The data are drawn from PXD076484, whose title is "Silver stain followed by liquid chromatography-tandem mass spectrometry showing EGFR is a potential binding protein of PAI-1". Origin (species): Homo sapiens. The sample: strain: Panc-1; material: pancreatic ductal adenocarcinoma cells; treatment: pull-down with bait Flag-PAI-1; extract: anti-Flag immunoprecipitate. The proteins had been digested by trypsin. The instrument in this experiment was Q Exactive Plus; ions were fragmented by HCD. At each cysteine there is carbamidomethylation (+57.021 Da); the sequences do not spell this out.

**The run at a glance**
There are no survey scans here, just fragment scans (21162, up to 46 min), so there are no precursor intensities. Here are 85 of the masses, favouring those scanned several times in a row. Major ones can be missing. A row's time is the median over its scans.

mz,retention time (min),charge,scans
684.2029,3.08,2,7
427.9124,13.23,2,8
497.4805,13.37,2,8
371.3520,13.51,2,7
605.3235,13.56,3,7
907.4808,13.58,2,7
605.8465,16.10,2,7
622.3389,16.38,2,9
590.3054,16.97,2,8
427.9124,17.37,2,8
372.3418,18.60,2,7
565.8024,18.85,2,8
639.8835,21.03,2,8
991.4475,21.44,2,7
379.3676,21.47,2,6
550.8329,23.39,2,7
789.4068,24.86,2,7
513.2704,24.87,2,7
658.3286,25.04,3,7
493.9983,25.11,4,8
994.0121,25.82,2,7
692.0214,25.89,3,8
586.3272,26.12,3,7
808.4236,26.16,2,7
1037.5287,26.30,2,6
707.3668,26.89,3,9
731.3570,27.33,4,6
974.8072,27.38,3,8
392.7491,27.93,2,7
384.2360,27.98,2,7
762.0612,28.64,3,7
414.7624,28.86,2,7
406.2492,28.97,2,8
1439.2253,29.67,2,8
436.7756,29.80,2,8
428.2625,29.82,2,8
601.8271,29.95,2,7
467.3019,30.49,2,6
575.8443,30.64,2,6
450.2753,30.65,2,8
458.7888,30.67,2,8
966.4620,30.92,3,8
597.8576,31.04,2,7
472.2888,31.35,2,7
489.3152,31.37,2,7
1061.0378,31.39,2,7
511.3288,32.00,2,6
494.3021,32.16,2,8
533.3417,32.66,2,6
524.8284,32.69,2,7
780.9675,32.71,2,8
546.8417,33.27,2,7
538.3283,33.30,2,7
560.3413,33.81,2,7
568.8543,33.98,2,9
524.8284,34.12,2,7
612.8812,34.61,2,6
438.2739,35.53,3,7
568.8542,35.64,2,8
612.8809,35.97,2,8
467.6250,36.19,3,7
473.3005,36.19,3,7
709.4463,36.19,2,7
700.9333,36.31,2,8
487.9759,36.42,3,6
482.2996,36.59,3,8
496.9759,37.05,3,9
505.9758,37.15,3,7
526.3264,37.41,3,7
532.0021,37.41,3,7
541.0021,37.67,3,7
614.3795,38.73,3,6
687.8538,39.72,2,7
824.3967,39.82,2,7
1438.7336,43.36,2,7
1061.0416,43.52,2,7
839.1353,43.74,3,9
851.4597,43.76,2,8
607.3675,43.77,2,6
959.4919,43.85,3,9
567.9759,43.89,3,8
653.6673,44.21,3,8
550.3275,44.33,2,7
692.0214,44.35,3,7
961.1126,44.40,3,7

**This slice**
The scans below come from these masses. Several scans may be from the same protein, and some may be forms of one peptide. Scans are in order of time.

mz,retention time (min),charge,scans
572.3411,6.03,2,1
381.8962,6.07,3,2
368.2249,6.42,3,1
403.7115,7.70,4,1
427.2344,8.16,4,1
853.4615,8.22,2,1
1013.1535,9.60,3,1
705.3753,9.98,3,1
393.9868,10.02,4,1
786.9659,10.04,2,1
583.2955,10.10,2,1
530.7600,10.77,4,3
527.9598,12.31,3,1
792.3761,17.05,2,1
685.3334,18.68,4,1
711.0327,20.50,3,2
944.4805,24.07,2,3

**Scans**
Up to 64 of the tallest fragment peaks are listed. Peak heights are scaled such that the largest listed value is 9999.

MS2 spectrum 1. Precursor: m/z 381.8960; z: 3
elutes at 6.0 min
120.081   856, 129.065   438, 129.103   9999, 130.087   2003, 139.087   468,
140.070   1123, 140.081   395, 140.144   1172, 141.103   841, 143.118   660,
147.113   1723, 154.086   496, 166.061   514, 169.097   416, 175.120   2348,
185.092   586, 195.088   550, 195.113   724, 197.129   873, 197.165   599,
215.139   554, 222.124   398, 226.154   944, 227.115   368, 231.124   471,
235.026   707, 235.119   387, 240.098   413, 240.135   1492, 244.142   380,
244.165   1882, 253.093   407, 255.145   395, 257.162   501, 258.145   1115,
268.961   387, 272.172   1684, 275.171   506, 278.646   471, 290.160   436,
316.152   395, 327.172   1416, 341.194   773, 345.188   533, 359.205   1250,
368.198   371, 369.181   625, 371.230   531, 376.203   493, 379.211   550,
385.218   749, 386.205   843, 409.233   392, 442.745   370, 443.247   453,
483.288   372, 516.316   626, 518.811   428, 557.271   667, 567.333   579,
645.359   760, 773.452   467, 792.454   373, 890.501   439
ID: KIEKEIQQK (0.99)
Source protein: Leucine--tRNA ligase, cytoplasmic (LARS1, Q9P2J5)
Labelled peaks: [(129.10, "y1-H2O"), (130.09, "y1-NH3"), (147.11, "y1"), (257.16, "y2-H2O"), (258.15, "y2-NH3"), (275.17, "y2"), (371.23, "b3"), (385.22, "y3-H2O"), (386.21, "y3-NH3"), (442.75, "y7-H2O(2+)"), (516.32, "y4"), (645.36, "y5"), (773.45, "y6")]

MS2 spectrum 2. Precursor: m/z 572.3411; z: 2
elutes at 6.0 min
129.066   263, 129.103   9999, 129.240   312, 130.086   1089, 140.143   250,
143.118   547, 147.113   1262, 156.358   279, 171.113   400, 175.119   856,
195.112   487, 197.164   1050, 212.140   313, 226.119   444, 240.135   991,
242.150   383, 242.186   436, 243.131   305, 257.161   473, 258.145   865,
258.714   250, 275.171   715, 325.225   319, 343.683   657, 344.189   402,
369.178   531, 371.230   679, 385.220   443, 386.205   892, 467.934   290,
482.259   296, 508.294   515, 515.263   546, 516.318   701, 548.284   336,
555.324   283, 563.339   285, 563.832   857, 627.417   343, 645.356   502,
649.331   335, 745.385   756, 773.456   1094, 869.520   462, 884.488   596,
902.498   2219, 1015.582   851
The same neutral mass as scan 1, at another charge and at about the same time. Recurring here: scan 1's b3, y1, y2, y4, y5 and y6.
ID: KIEKEIQQK (0.99)
Source protein: Leucine--tRNA ligase, cytoplasmic (LARS1, Q9P2J5)
Labelled peaks: [(129.10, "y1-H2O"), (130.09, "y1-NH3"), (147.11, "y1"), (242.19, "b2"), (257.16, "y2-H2O"), (258.15, "y2-NH3"), (275.17, "y2"), (371.23, "b3"), (385.22, "y3-H2O"), (386.21, "y3-NH3"), (508.29, "y8(2+)"), (516.32, "y4"), (563.34, "p-H2O(2+)"), (563.83, "p-NH3(2+)"), (645.36, "y5"), (773.46, "y6"), (869.52, "b7"), (884.49, "y7-H2O"), (902.50, "y7"), (1015.58, "y8")]

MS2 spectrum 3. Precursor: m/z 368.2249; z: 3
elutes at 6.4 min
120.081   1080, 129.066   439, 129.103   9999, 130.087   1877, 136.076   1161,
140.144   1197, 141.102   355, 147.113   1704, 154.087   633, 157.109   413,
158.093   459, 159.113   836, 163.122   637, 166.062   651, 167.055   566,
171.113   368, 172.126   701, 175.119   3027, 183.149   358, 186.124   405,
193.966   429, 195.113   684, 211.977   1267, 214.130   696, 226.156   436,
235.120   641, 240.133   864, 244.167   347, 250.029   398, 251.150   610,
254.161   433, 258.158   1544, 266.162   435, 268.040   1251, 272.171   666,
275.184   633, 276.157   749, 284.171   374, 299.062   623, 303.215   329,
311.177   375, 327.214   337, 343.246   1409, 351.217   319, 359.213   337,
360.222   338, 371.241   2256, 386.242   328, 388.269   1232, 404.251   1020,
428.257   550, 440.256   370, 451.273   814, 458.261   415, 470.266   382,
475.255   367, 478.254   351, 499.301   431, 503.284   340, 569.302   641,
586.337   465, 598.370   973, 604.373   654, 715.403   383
ID: RTIQSLKEK (0.99)
Source protein: OTU domain-containing protein 4 (OTUD4, Q01804)
Labelled peaks: [(129.10, "y1-H2O"), (130.09, "y1-NH3"), (147.11, "y1"), (186.12, "b3(2+)"), (258.16, "b2"), (276.16, "y2"), (343.25, "a3"), (371.24, "b3"), (386.24, "y3-H2O"), (404.25, "y3"), (458.26, "int SLKE"), (470.27, "b8-NH3(2+)"), (499.30, "b4"), (569.30, "b5-NH3"), (586.34, "b5"), (604.37, "y5"), (715.40, "y6-NH3")]

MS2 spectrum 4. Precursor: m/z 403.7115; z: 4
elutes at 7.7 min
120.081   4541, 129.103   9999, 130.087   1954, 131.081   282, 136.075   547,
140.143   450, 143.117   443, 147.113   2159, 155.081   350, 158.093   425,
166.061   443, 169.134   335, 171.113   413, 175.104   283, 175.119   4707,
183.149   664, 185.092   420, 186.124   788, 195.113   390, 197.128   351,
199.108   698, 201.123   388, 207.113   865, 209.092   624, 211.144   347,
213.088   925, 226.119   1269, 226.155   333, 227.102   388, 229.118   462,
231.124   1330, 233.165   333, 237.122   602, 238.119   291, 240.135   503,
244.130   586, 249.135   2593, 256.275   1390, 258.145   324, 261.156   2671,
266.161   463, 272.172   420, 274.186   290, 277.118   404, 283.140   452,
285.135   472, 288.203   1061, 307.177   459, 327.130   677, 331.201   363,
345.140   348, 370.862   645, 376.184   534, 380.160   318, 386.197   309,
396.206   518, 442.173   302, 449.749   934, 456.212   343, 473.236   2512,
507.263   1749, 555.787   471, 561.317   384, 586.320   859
ID: KHFEANNGKLPDNK (0.90)
Source protein: Leucine--tRNA ligase, cytoplasmic (LARS1, Q9P2J5)
Labelled peaks: [(120.08, "imm(F)"), (129.10, "y1-H2O"), (130.09, "y1-NH3"), (131.08, "y2(2+)"), (147.11, "y1"), (237.12, "y4(2+)"), (244.13, "y2-NH3"), (249.14, "b2-NH3"), (261.16, "y2"), (266.16, "b2"), (327.13, "int PDN"), (376.18, "y3"), (396.21, "b3-NH3"), (456.21, "y4-NH3"), (473.24, "y4"), (586.32, "y5")]

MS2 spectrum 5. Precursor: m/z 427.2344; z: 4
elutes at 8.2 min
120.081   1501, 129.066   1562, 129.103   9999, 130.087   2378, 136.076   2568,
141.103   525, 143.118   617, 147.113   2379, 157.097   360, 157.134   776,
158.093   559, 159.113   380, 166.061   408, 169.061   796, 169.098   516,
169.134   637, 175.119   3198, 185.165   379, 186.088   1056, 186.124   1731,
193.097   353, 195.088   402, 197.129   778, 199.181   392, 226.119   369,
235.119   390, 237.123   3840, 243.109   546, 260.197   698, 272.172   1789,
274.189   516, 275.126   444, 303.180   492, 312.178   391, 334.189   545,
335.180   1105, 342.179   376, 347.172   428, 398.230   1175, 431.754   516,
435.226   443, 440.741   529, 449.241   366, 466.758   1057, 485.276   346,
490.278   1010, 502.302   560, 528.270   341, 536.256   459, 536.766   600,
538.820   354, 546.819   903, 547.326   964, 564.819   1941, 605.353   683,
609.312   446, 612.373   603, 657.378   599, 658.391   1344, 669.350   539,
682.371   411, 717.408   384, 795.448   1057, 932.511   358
ID: GATYGKPVHHGVNQLK (0.99)
Source protein: Large ribosomal subunit protein eL15 (RPL15, P61313)
Labelled peaks: [(129.07, "b2"), (129.10, "y1-H2O"), (130.09, "y1-NH3"), (136.08, "imm(Y)"), (147.11, "y1"), (260.20, "y2"), (334.19, "int PVH"), (342.18, "int VNQ"), (398.23, "y7(2+)"), (466.76, "y8(2+)"), (485.28, "y4-NH3"), (502.30, "y4"), (528.27, "int PVHHG"), (564.82, "y10(2+)"), (657.38, "y12(2+)"), (658.39, "y6"), (795.45, "y7"), (932.51, "y8")]

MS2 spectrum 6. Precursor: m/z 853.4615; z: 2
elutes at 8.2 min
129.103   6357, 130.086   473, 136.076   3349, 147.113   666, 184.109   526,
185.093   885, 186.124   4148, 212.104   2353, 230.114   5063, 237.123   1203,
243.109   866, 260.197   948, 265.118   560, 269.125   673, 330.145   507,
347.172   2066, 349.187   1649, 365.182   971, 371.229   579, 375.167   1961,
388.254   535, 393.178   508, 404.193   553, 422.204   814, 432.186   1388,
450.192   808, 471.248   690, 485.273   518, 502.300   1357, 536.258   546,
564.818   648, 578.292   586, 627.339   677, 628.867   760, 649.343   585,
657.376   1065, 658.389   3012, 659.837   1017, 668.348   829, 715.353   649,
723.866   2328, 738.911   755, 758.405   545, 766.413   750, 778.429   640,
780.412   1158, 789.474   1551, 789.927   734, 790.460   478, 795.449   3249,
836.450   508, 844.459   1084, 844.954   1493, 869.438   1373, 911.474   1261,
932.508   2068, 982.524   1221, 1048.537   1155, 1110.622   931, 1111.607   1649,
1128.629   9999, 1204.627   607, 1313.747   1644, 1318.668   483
The same neutral mass as scan 5, in a different charge state and at about the same time. Shared peaks include that scan's y1, y2, y4, y6, y7, y8, y10(2+) and y12(2+).
ID: GATYGKPVHHGVNQLK (0.99)
Source protein: Large ribosomal subunit protein eL15 (RPL15, P61313)
Labelled peaks: [(129.10, "y1-H2O"), (130.09, "y1-NH3"), (136.08, "imm(Y)"), (147.11, "y1"), (186.12, "int GK"), (212.10, "b3-H2O"), (230.11, "b3"), (237.12, "int TY-CO"), (243.11, "int NQ"), (260.20, "y2"), (265.12, "int TY"), (349.19, "int YGK"), (365.18, "a4"), (371.23, "y3-NH3"), (375.17, "b4-H2O"), (388.25, "y3"), (393.18, "b4"), (432.19, "b5-H2O"), (471.25, "int PVHH"), (485.27, "y4-NH3"), (502.30, "y4"), (564.82, "y10(2+)"), (578.29, "b6"), (627.34, "int PVHHGV"), (628.87, "y11(2+)"), (657.38, "y12(2+)"), (658.39, "y6"), (659.84, "b13(2+)"), (715.35, "b14-NH3(2+)"), (723.87, "b14(2+)"), (738.91, "y13(2+)"), (778.43, "y7-NH3"), (780.41, "b15(2+)"), (795.45, "y7"), (844.46, "p-H2O(2+)"), (844.95, "p-NH3(2+)"), (911.47, "b9"), (932.51, "y8"), (1048.54, "b10"), (1111.61, "y10-NH3"), (1128.63, "y10"), (1204.63, "b12"), (1313.75, "y12"), (1318.67, "b13")]

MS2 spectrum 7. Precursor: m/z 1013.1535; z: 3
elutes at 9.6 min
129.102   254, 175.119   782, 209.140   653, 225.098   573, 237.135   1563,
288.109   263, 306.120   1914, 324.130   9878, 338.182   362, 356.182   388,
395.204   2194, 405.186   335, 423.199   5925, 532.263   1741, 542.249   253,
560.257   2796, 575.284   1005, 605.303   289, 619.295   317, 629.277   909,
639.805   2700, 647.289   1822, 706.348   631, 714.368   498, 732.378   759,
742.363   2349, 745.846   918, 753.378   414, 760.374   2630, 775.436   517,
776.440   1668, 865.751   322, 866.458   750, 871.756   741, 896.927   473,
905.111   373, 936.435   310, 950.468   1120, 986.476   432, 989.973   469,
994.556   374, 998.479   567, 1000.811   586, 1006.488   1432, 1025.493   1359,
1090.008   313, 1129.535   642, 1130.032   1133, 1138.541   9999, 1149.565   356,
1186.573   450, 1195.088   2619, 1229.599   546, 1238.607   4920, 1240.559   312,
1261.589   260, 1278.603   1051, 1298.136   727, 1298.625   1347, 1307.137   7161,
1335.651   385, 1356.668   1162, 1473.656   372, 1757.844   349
ID: GEHVHSLPEASVSSKPDEGRTEQSSQTR with an M+2 precursor (0.99)
Source protein: OTU domain-containing protein 4 (OTUD4, Q01804)
Labelled peaks: [(175.12, "y1"), (209.14, "int HV-CO"), (225.10, "int HS"), (237.14, "int HV"), (306.12, "b3-H2O"), (324.13, "b3"), (338.18, "int HSL"), (395.20, "a4"), (405.19, "b4-H2O"), (423.20, "b4"), (532.26, "a5"), (542.25, "b5-H2O"), (560.26, "b5"), (575.28, "y10(2+)"), (619.30, "a6"), (629.28, "b6-H2O"), (639.81, "y11(2+)"), (647.29, "b6"), (706.35, "y6"), (732.38, "a7"), (742.36, "b7-H2O"), (745.85, "y13(2+)"), (760.37, "b7"), (896.93, "y16(2+)"), (936.44, "y8"), (950.47, "y26(3+)"), (986.48, "b9"), (989.97, "y18(2+)"), (1006.49, "p-H2O(3+)"), (1025.49, "y19(2+)"), (1090.01, "y20(2+)"), (1129.54, "y21-H2O(2+)"), (1130.03, "y21-NH3(2+)"), (1138.54, "y21(2+)"), (1149.57, "y10"), (1186.57, "y22-NH3(2+)"), (1195.09, "y22(2+)"), (1238.61, "y23(2+)"), (1278.60, "y11"), (1298.63, "y24-NH3(2+)"), (1307.14, "y24(2+)"), (1356.67, "y25(2+)"), (1473.66, "y13-NH3"), (1757.84, "b17")]

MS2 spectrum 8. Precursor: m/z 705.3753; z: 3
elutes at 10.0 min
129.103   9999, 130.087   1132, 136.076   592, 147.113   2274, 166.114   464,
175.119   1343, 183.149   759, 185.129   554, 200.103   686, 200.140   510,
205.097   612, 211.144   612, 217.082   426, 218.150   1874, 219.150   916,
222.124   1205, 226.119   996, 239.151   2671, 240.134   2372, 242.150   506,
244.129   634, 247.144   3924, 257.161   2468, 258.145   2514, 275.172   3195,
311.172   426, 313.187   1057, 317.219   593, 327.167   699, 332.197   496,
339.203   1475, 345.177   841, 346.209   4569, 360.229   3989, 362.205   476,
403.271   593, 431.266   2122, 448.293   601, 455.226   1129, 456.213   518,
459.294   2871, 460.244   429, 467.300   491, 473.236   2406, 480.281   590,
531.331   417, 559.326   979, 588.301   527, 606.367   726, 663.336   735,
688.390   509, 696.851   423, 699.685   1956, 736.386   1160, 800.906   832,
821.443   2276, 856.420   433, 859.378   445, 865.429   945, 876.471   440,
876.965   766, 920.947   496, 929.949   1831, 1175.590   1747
ID: TDKQPLQKPSHCTIYVAK (0.90)
Source protein: Leucine--tRNA ligase, cytoplasmic (LARS1, Q9P2J5)
Labelled peaks: [(129.10, "y1-H2O"), (130.09, "y1-NH3"), (136.08, "imm(Y)"), (147.11, "y1"), (200.14, "y2-H2O"), (217.08, "b2"), (218.15, "y2"), (313.19, "int KPS"), (317.22, "y3"), (327.17, "b3-H2O"), (339.20, "int QPL"), (345.18, "b3"), (455.23, "b4-H2O"), (456.21, "b4-NH3"), (467.30, "int KQPL"), (473.24, "b4"), (480.28, "y4"), (588.30, "y10(2+)"), (821.44, "y14(2+)"), (876.47, "y15-H2O(2+)"), (876.97, "y15-NH3(2+)"), (1175.59, "y10")]

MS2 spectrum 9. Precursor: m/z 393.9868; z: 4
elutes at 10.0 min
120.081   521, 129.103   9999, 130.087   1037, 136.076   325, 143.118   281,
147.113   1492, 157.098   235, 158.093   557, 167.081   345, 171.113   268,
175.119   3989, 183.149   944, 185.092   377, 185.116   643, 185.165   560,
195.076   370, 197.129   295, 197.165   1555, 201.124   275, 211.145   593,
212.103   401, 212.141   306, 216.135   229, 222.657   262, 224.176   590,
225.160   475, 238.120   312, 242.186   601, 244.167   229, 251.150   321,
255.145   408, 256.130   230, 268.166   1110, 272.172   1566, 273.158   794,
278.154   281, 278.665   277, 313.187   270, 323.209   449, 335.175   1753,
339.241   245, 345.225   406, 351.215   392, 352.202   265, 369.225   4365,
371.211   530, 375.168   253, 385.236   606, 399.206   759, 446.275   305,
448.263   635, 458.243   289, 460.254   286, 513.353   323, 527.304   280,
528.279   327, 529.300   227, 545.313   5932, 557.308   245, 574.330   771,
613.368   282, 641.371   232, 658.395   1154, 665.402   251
ID: NPSKPIKAPSALPPR (0.90)
Source protein: OTU domain-containing protein 4 (OTUD4, Q01804)
Labelled peaks: [(158.09, "y1-NH3"), (175.12, "y1"), (185.12, "y3(2+)"), (195.08, "b2-NH3"), (212.10, "b2"), (238.12, "int APS-H2O"), (255.15, "y2-NH3"), (256.13, "int APS"), (272.17, "y2"), (313.19, "int PSK"), (339.24, "int KPI"), (351.22, "y3-H2O"), (352.20, "y3-NH3"), (369.23, "y3")]

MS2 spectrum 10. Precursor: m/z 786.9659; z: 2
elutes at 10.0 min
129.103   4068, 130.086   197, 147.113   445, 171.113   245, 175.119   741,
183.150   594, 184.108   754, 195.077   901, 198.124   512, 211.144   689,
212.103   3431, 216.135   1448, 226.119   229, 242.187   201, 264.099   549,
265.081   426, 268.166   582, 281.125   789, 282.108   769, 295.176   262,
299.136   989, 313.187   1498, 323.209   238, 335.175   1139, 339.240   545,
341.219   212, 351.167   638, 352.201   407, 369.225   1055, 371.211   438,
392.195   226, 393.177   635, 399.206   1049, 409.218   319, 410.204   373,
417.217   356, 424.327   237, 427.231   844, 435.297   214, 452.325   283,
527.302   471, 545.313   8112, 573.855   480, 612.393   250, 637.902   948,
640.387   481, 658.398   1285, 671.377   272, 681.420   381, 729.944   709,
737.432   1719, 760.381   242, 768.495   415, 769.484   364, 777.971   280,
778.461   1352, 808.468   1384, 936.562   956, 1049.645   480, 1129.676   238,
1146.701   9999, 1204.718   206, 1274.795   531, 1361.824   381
The same neutral mass as scan 9, at another charge and at about the same time. Shared peaks include scan 9's b2, y1 and y3.
ID: NPSKPIKAPSALPPR (0.99)
Source protein: OTU domain-containing protein 4 (OTUD4, Q01804)
Labelled peaks: [(175.12, "y1"), (183.15, "int PI-CO"), (184.11, "a2"), (195.08, "b2-NH3"), (198.12, "int SK-H2O"), (211.14, "int PI"), (212.10, "b2"), (216.14, "int SK"), (242.19, "int IK"), (281.13, "b3-H2O"), (282.11, "b3-NH3"), (295.18, "int PSK-H2O"), (299.14, "b3"), (313.19, "int PSK"), (339.24, "int KPI"), (352.20, "y3-NH3"), (369.23, "y3"), (409.22, "b4-H2O"), (410.20, "b4-NH3"), (427.23, "b4"), (573.86, "y11(2+)"), (637.90, "y12(2+)"), (681.42, "y13(2+)"), (729.94, "y14(2+)"), (737.43, "y7"), (808.47, "y8"), (936.56, "y9"), (1049.65, "y10"), (1129.68, "y11-NH3"), (1146.70, "y11"), (1204.72, "b12"), (1274.80, "y12"), (1361.82, "y13")]

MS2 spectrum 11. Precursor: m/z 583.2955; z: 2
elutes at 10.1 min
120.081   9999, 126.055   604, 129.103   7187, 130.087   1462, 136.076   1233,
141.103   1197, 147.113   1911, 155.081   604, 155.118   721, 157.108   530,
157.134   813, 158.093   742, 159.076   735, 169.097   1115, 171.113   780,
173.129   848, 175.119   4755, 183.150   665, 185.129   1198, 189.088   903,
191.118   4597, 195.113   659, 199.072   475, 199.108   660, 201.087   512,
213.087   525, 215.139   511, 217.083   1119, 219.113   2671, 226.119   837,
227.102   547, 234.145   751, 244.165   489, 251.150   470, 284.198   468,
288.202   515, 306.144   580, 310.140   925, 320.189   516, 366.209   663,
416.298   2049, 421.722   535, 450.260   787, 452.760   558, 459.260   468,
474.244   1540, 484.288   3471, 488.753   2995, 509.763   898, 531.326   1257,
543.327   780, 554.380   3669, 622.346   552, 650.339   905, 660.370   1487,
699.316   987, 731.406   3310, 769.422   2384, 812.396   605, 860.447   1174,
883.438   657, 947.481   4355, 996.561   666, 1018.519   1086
ID: FASEAEDKIR (0.99)
Source protein: Leucine--tRNA ligase, cytoplasmic (LARS1, Q9P2J5)
Labelled peaks: [(120.08, "imm(F)"), (157.11, "y1-H2O"), (158.09, "y1-NH3"), (159.08, "int AS"), (175.12, "y1"), (189.09, "int SE-CO"), (191.12, "a2"), (199.07, "int SE-H2O"), (201.09, "int EA"), (217.08, "int SE"), (219.11, "b2"), (288.20, "y2"), (306.14, "b3"), (366.21, "y6(2+)"), (416.30, "y3"), (421.72, "y7-H2O(2+)"), (474.24, "y8(2+)"), (509.76, "y9(2+)"), (531.33, "y4"), (660.37, "y5"), (731.41, "y6"), (860.45, "y7"), (947.48, "y8"), (1018.52, "y9")]

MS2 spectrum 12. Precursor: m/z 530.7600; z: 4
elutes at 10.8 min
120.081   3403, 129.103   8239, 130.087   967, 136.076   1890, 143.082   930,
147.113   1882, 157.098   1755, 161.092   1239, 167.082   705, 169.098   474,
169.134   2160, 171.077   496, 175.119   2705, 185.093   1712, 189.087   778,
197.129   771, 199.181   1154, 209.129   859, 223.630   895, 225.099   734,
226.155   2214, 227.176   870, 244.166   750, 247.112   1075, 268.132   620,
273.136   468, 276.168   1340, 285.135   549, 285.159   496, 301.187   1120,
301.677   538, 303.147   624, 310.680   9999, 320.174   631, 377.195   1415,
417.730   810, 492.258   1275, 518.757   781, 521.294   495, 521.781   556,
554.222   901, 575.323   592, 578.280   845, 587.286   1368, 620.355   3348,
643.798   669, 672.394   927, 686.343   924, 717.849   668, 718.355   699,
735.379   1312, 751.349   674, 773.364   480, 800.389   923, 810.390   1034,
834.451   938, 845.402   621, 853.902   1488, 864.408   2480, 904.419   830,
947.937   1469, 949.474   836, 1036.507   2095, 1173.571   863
ID: KPSTSGQNFHSDVDYRGPK (0.99)
Source protein: OTU domain-containing protein 4 (OTUD4, Q01804)
Labelled peaks: [(120.08, "imm(F)"), (129.10, "y1-H2O"), (130.09, "y1-NH3"), (136.08, "imm(Y)"), (147.11, "y1"), (157.10, "b3(2+)"), (161.09, "int ST-CO"), (167.08, "int PS-H2O"), (171.08, "int ST-H2O"), (185.09, "int PS"), (189.09, "int ST"), (209.13, "b2-NH3"), (225.10, "int HS"), (226.16, "b2"), (244.17, "y2"), (285.14, "int FH"), (301.19, "y3"), (310.68, "y5(2+)"), (320.17, "int YR"), (377.20, "int YRG"), (417.73, "y7(2+)"), (518.76, "y9(2+)"), (578.28, "y10-H2O(2+)"), (587.29, "y10(2+)"), (620.36, "y5"), (643.80, "b12(2+)"), (686.34, "b7"), (717.85, "y12(2+)"), (718.36, "y6-NH3"), (735.38, "y6"), (773.36, "y13-NH3(2+)"), (800.39, "b8"), (810.39, "y14(2+)"), (834.45, "y7"), (853.90, "y15(2+)"), (904.42, "y16(2+)"), (947.94, "y17(2+)"), (949.47, "y8"), (1036.51, "y9"), (1173.57, "y10")]

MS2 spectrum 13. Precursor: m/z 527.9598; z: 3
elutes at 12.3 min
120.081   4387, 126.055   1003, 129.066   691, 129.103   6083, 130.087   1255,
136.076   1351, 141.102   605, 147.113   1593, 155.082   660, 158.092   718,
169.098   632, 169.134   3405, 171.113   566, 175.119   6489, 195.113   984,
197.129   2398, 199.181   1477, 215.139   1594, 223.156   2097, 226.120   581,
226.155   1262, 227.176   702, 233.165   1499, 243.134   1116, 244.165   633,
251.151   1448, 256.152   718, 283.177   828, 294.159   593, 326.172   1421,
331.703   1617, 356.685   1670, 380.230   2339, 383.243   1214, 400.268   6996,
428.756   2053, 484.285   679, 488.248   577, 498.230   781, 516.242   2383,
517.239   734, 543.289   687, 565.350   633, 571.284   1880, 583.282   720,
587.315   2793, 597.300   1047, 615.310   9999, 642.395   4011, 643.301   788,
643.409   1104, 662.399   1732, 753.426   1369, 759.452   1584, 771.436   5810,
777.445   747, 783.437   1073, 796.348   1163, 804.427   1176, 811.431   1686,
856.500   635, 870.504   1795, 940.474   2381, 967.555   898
ID: ERETVPVELEPKR (0.99)
Source protein: OTU domain-containing protein 4 (OTUD4, Q01804)
Labelled peaks: [(158.09, "y1-NH3"), (169.13, "int VP-CO"), (175.12, "y1"), (197.13, "int VP"), (215.14, "int EL-CO"), (226.16, "int PK"), (243.13, "int EL"), (256.15, "y4-H2O(2+)"), (326.17, "int PVE"), (356.69, "b6(2+)"), (383.24, "y3-NH3"), (400.27, "y3"), (484.29, "y8(2+)"), (488.25, "a4"), (498.23, "b4-H2O"), (516.24, "b4"), (587.32, "a5"), (597.30, "b5-H2O"), (615.31, "b5"), (642.40, "y5"), (753.43, "y6-H2O"), (771.44, "y6"), (783.44, "a7"), (811.43, "b7"), (870.50, "y7"), (940.47, "b8"), (967.56, "y8")]

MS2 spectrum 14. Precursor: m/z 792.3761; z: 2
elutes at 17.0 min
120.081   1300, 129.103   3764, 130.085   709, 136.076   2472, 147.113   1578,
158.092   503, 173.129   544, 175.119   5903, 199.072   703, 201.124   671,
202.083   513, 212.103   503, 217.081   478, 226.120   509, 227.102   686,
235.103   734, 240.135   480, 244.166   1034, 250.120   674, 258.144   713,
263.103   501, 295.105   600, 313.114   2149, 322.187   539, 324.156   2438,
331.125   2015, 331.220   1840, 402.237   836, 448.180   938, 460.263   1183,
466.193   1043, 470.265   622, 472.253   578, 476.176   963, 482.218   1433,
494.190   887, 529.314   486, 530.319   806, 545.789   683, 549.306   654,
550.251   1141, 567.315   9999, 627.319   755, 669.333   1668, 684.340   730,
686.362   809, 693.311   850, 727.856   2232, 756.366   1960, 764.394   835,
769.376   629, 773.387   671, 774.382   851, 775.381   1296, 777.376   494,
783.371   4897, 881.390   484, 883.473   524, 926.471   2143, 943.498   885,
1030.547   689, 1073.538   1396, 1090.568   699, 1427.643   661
ID: ESNYFGLSPEERR (0.99)
Source protein: OTU domain-containing protein 4 (OTUD4, Q01804)
Labelled peaks: [(120.08, "imm(F)"), (136.08, "imm(Y)"), (158.09, "y1-NH3"), (173.13, "int LS-CO"), (175.12, "y1"), (199.07, "b2-H2O"), (201.12, "int LS"), (202.08, "int SN"), (217.08, "b2"), (227.10, "int PE"), (240.14, "int GLS-H2O"), (258.14, "int GLS"), (313.11, "b3-H2O"), (331.13, "b3"), (331.22, "y2"), (460.26, "y3"), (466.19, "a4"), (472.25, "y8(2+)"), (476.18, "b4-H2O"), (494.19, "b4"), (545.79, "y9(2+)"), (627.32, "y10(2+)"), (669.33, "y5-NH3"), (684.34, "y11(2+)"), (686.36, "y5"), (727.86, "y12(2+)"), (756.37, "y6-NH3"), (773.39, "y6"), (783.37, "p-H2O(2+)"), (926.47, "y8-NH3"), (943.50, "y8"), (1073.54, "y9-NH3"), (1090.57, "y9")]

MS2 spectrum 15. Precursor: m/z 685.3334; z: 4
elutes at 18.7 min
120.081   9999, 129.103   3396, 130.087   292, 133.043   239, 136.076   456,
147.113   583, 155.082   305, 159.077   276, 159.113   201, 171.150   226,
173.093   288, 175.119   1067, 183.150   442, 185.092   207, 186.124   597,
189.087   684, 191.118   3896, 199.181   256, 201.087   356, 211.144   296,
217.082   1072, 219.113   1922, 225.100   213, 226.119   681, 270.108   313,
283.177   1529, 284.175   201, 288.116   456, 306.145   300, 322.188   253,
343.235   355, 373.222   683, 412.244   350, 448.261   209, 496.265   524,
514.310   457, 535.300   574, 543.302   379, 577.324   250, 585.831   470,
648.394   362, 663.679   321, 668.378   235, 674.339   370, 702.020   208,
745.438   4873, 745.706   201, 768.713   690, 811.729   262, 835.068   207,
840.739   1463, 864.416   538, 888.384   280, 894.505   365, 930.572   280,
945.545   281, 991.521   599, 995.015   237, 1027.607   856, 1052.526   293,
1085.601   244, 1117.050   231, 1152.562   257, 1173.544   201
Relative to scan 11, this peptide measures about 1572.73 Da heavier. The peaks in common include that scan's b2, b3 and y1. Moved by the same mass, divided by the ion's charge: scan 11's y6(2+) to 1152.56 (y19(2+) here).
ID: FASEAEDKIREDCCPGKPLNVFR (0.99)
Source protein: Leucine--tRNA ligase, cytoplasmic (LARS1, Q9P2J5)
Labelled peaks: [(120.08, "imm(F)"), (133.04, "imm(C(cam))"), (155.08, "int PG"), (159.08, "int AS"), (173.09, "int EA-CO"), (175.12, "y1"), (183.15, "int PL-CO"), (186.12, "int GK"), (189.09, "int SE-CO"), (191.12, "a2"), (201.09, "int EA"), (211.14, "int PL"), (217.08, "int SE"), (219.11, "b2"), (283.18, "int PGK"), (306.15, "b3"), (322.19, "y2"), (373.22, "y6(2+)"), (514.31, "y9(2+)"), (535.30, "y4"), (663.68, "y16(3+)"), (674.34, "y11(2+)"), (702.02, "y17(3+)"), (745.44, "y6"), (768.71, "y19(3+)"), (811.73, "y20(3+)"), (840.74, "y21(3+)"), (864.42, "y22(3+)"), (995.02, "y16(2+)"), (1027.61, "y9"), (1052.53, "y17(2+)"), (1117.05, "y18(2+)"), (1152.56, "y19(2+)")]

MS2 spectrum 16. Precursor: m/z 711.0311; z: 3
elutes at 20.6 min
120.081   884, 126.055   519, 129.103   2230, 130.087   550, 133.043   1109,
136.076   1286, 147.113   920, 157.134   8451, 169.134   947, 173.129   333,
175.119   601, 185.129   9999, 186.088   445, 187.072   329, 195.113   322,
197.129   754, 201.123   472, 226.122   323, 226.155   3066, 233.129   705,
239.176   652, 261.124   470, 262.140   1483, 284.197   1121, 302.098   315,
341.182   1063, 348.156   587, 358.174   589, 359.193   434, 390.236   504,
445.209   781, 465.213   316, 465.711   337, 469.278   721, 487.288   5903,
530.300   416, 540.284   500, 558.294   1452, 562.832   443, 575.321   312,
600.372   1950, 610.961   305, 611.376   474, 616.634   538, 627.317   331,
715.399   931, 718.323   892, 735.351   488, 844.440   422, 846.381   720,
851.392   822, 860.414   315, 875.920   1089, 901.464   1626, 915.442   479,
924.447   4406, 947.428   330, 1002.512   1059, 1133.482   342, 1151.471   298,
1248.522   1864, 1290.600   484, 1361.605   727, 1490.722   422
ID: AIVPPYSLCQTGEDLPKDK (0.99)
Source protein: OTU domain-containing protein 4 (OTUD4, Q01804)
Labelled peaks: [(129.10, "y1-H2O"), (130.09, "y1-NH3"), (133.04, "imm(C(cam))"), (136.08, "imm(Y)"), (147.11, "y1"), (157.13, "a2"), (169.13, "int VP-CO"), (173.13, "int SL-CO"), (185.13, "b2"), (187.07, "int GE"), (195.11, "int PP"), (197.13, "int VP"), (201.12, "int SL"), (226.16, "int PK"), (233.13, "int PY-CO"), (261.12, "int PY"), (262.14, "y2"), (284.20, "b3"), (302.10, "int GED"), (341.18, "int PKD"), (348.16, "int PYS"), (358.17, "int PPY"), (390.24, "y3"), (445.21, "int PPYS"), (469.28, "y4-H2O"), (487.29, "y4"), (558.29, "int PPYSL"), (600.37, "y5"), (616.63, "y16(3+)"), (715.40, "y6"), (718.32, "int PPYSLC"), (844.44, "y7"), (875.92, "y15(2+)"), (901.46, "y8"), (915.44, "y16-H2O(2+)"), (924.45, "y16(2+)"), (1002.51, "y9"), (1290.60, "y11"), (1490.72, "y13")]

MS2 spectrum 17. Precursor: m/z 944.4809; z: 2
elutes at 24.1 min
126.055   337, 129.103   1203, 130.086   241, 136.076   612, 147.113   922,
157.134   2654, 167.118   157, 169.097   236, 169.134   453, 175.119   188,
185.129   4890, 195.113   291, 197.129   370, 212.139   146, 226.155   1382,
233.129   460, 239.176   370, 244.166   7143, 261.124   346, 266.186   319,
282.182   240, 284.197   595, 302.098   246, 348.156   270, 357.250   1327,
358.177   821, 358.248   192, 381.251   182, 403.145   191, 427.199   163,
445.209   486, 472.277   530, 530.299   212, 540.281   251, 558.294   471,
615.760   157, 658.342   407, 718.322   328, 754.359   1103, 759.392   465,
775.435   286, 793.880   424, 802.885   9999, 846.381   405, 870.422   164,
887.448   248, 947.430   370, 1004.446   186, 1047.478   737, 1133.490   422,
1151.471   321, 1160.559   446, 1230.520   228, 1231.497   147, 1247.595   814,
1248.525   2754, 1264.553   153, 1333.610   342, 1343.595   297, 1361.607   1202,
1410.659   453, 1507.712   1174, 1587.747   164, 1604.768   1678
Against scan 16, the neutral mass is about 243.12 Da lighter. Recurring here: scan 16's b2, b3 and y1. Moved by the same mass: scan 16's y4 to 244.17 (y2 here), y5 to 357.25 (y3 here), y6 to 472.28 (y4 here), y8 to 658.34 (y6 here), y9 to 759.39 (y7 here).
ID: AIVPPYSLCQTGEDLPK (0.99)
Source protein: OTU domain-containing protein 4 (OTUD4, Q01804)
Labelled peaks: [(129.10, "y1-H2O"), (130.09, "y1-NH3"), (136.08, "imm(Y)"), (147.11, "y1"), (157.13, "a2"), (167.12, "b2-H2O"), (169.13, "int VP-CO"), (185.13, "b2"), (195.11, "int PP"), (197.13, "int VP"), (226.16, "y2-H2O"), (233.13, "int PY-CO"), (244.17, "y2"), (261.12, "int PY"), (266.19, "b3-H2O"), (284.20, "b3"), (302.10, "int GED"), (348.16, "int PYS"), (357.25, "y3"), (358.18, "int PPY"), (381.25, "b4"), (403.15, "int TGED"), (445.21, "int PPYS"), (472.28, "y4"), (558.29, "int PPYSL"), (658.34, "y6"), (718.32, "int PPYSLC"), (754.36, "y13(2+)"), (759.39, "y7"), (793.88, "y14-H2O(2+)"), (802.89, "y14(2+)"), (870.42, "y8-NH3"), (887.45, "y8"), (1047.48, "y9"), (1160.56, "y10"), (1247.60, "y11"), (1410.66, "y12"), (1507.71, "y13"), (1587.75, "y14-NH3"), (1604.77, "y14")]

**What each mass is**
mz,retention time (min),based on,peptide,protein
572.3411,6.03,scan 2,KIEKEIQQK,LARS1
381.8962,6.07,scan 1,KIEKEIQQK,LARS1
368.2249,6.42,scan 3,RTIQSLKEK,OTUD4
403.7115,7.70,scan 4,KHFEANNGKLPDNK,LARS1
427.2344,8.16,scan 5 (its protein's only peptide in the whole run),GATYGKPVHHGVNQLK,RPL15 (rests on one peptide)
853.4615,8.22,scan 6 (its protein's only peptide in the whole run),GATYGKPVHHGVNQLK,RPL15 (rests on one peptide)
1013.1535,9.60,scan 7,GEHVHSLPEASVSSKPDEGRTEQSSQTR with an M+2 precursor,OTUD4
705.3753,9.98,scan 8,TDKQPLQKPSHCTIYVAK,LARS1
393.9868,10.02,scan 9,NPSKPIKAPSALPPR,OTUD4
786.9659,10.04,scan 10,NPSKPIKAPSALPPR,OTUD4
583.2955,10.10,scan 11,FASEAEDKIR,LARS1
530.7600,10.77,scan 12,KPSTSGQNFHSDVDYRGPK,OTUD4
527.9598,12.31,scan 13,ERETVPVELEPKR,OTUD4
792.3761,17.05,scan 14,ESNYFGLSPEERR,OTUD4
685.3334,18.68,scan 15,FASEAEDKIREDCCPGKPLNVFR,LARS1
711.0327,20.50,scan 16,AIVPPYSLCQTGEDLPKDK,OTUD4
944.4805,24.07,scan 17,AIVPPYSLCQTGEDLPK,OTUD4

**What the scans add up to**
- Scans 1, 2, 4, 8, 11 and 15: 5 peptides of Leucine--tRNA ligase, cytoplasmic (LARS1, Q9P2J5). These scans cover residues 15-23, 925-942, 957-970 and 1040-1062 of its 1176 residues.
- Scans 3, 7, 9, 10, 12, 13, 14, 16 and 17: 8 peptides of OTU domain-containing protein 4 (OTUD4, Q01804). These scans cover residues 347-380, 436-448, 678-696, 917-944 and 971-991 of its 1114 residues.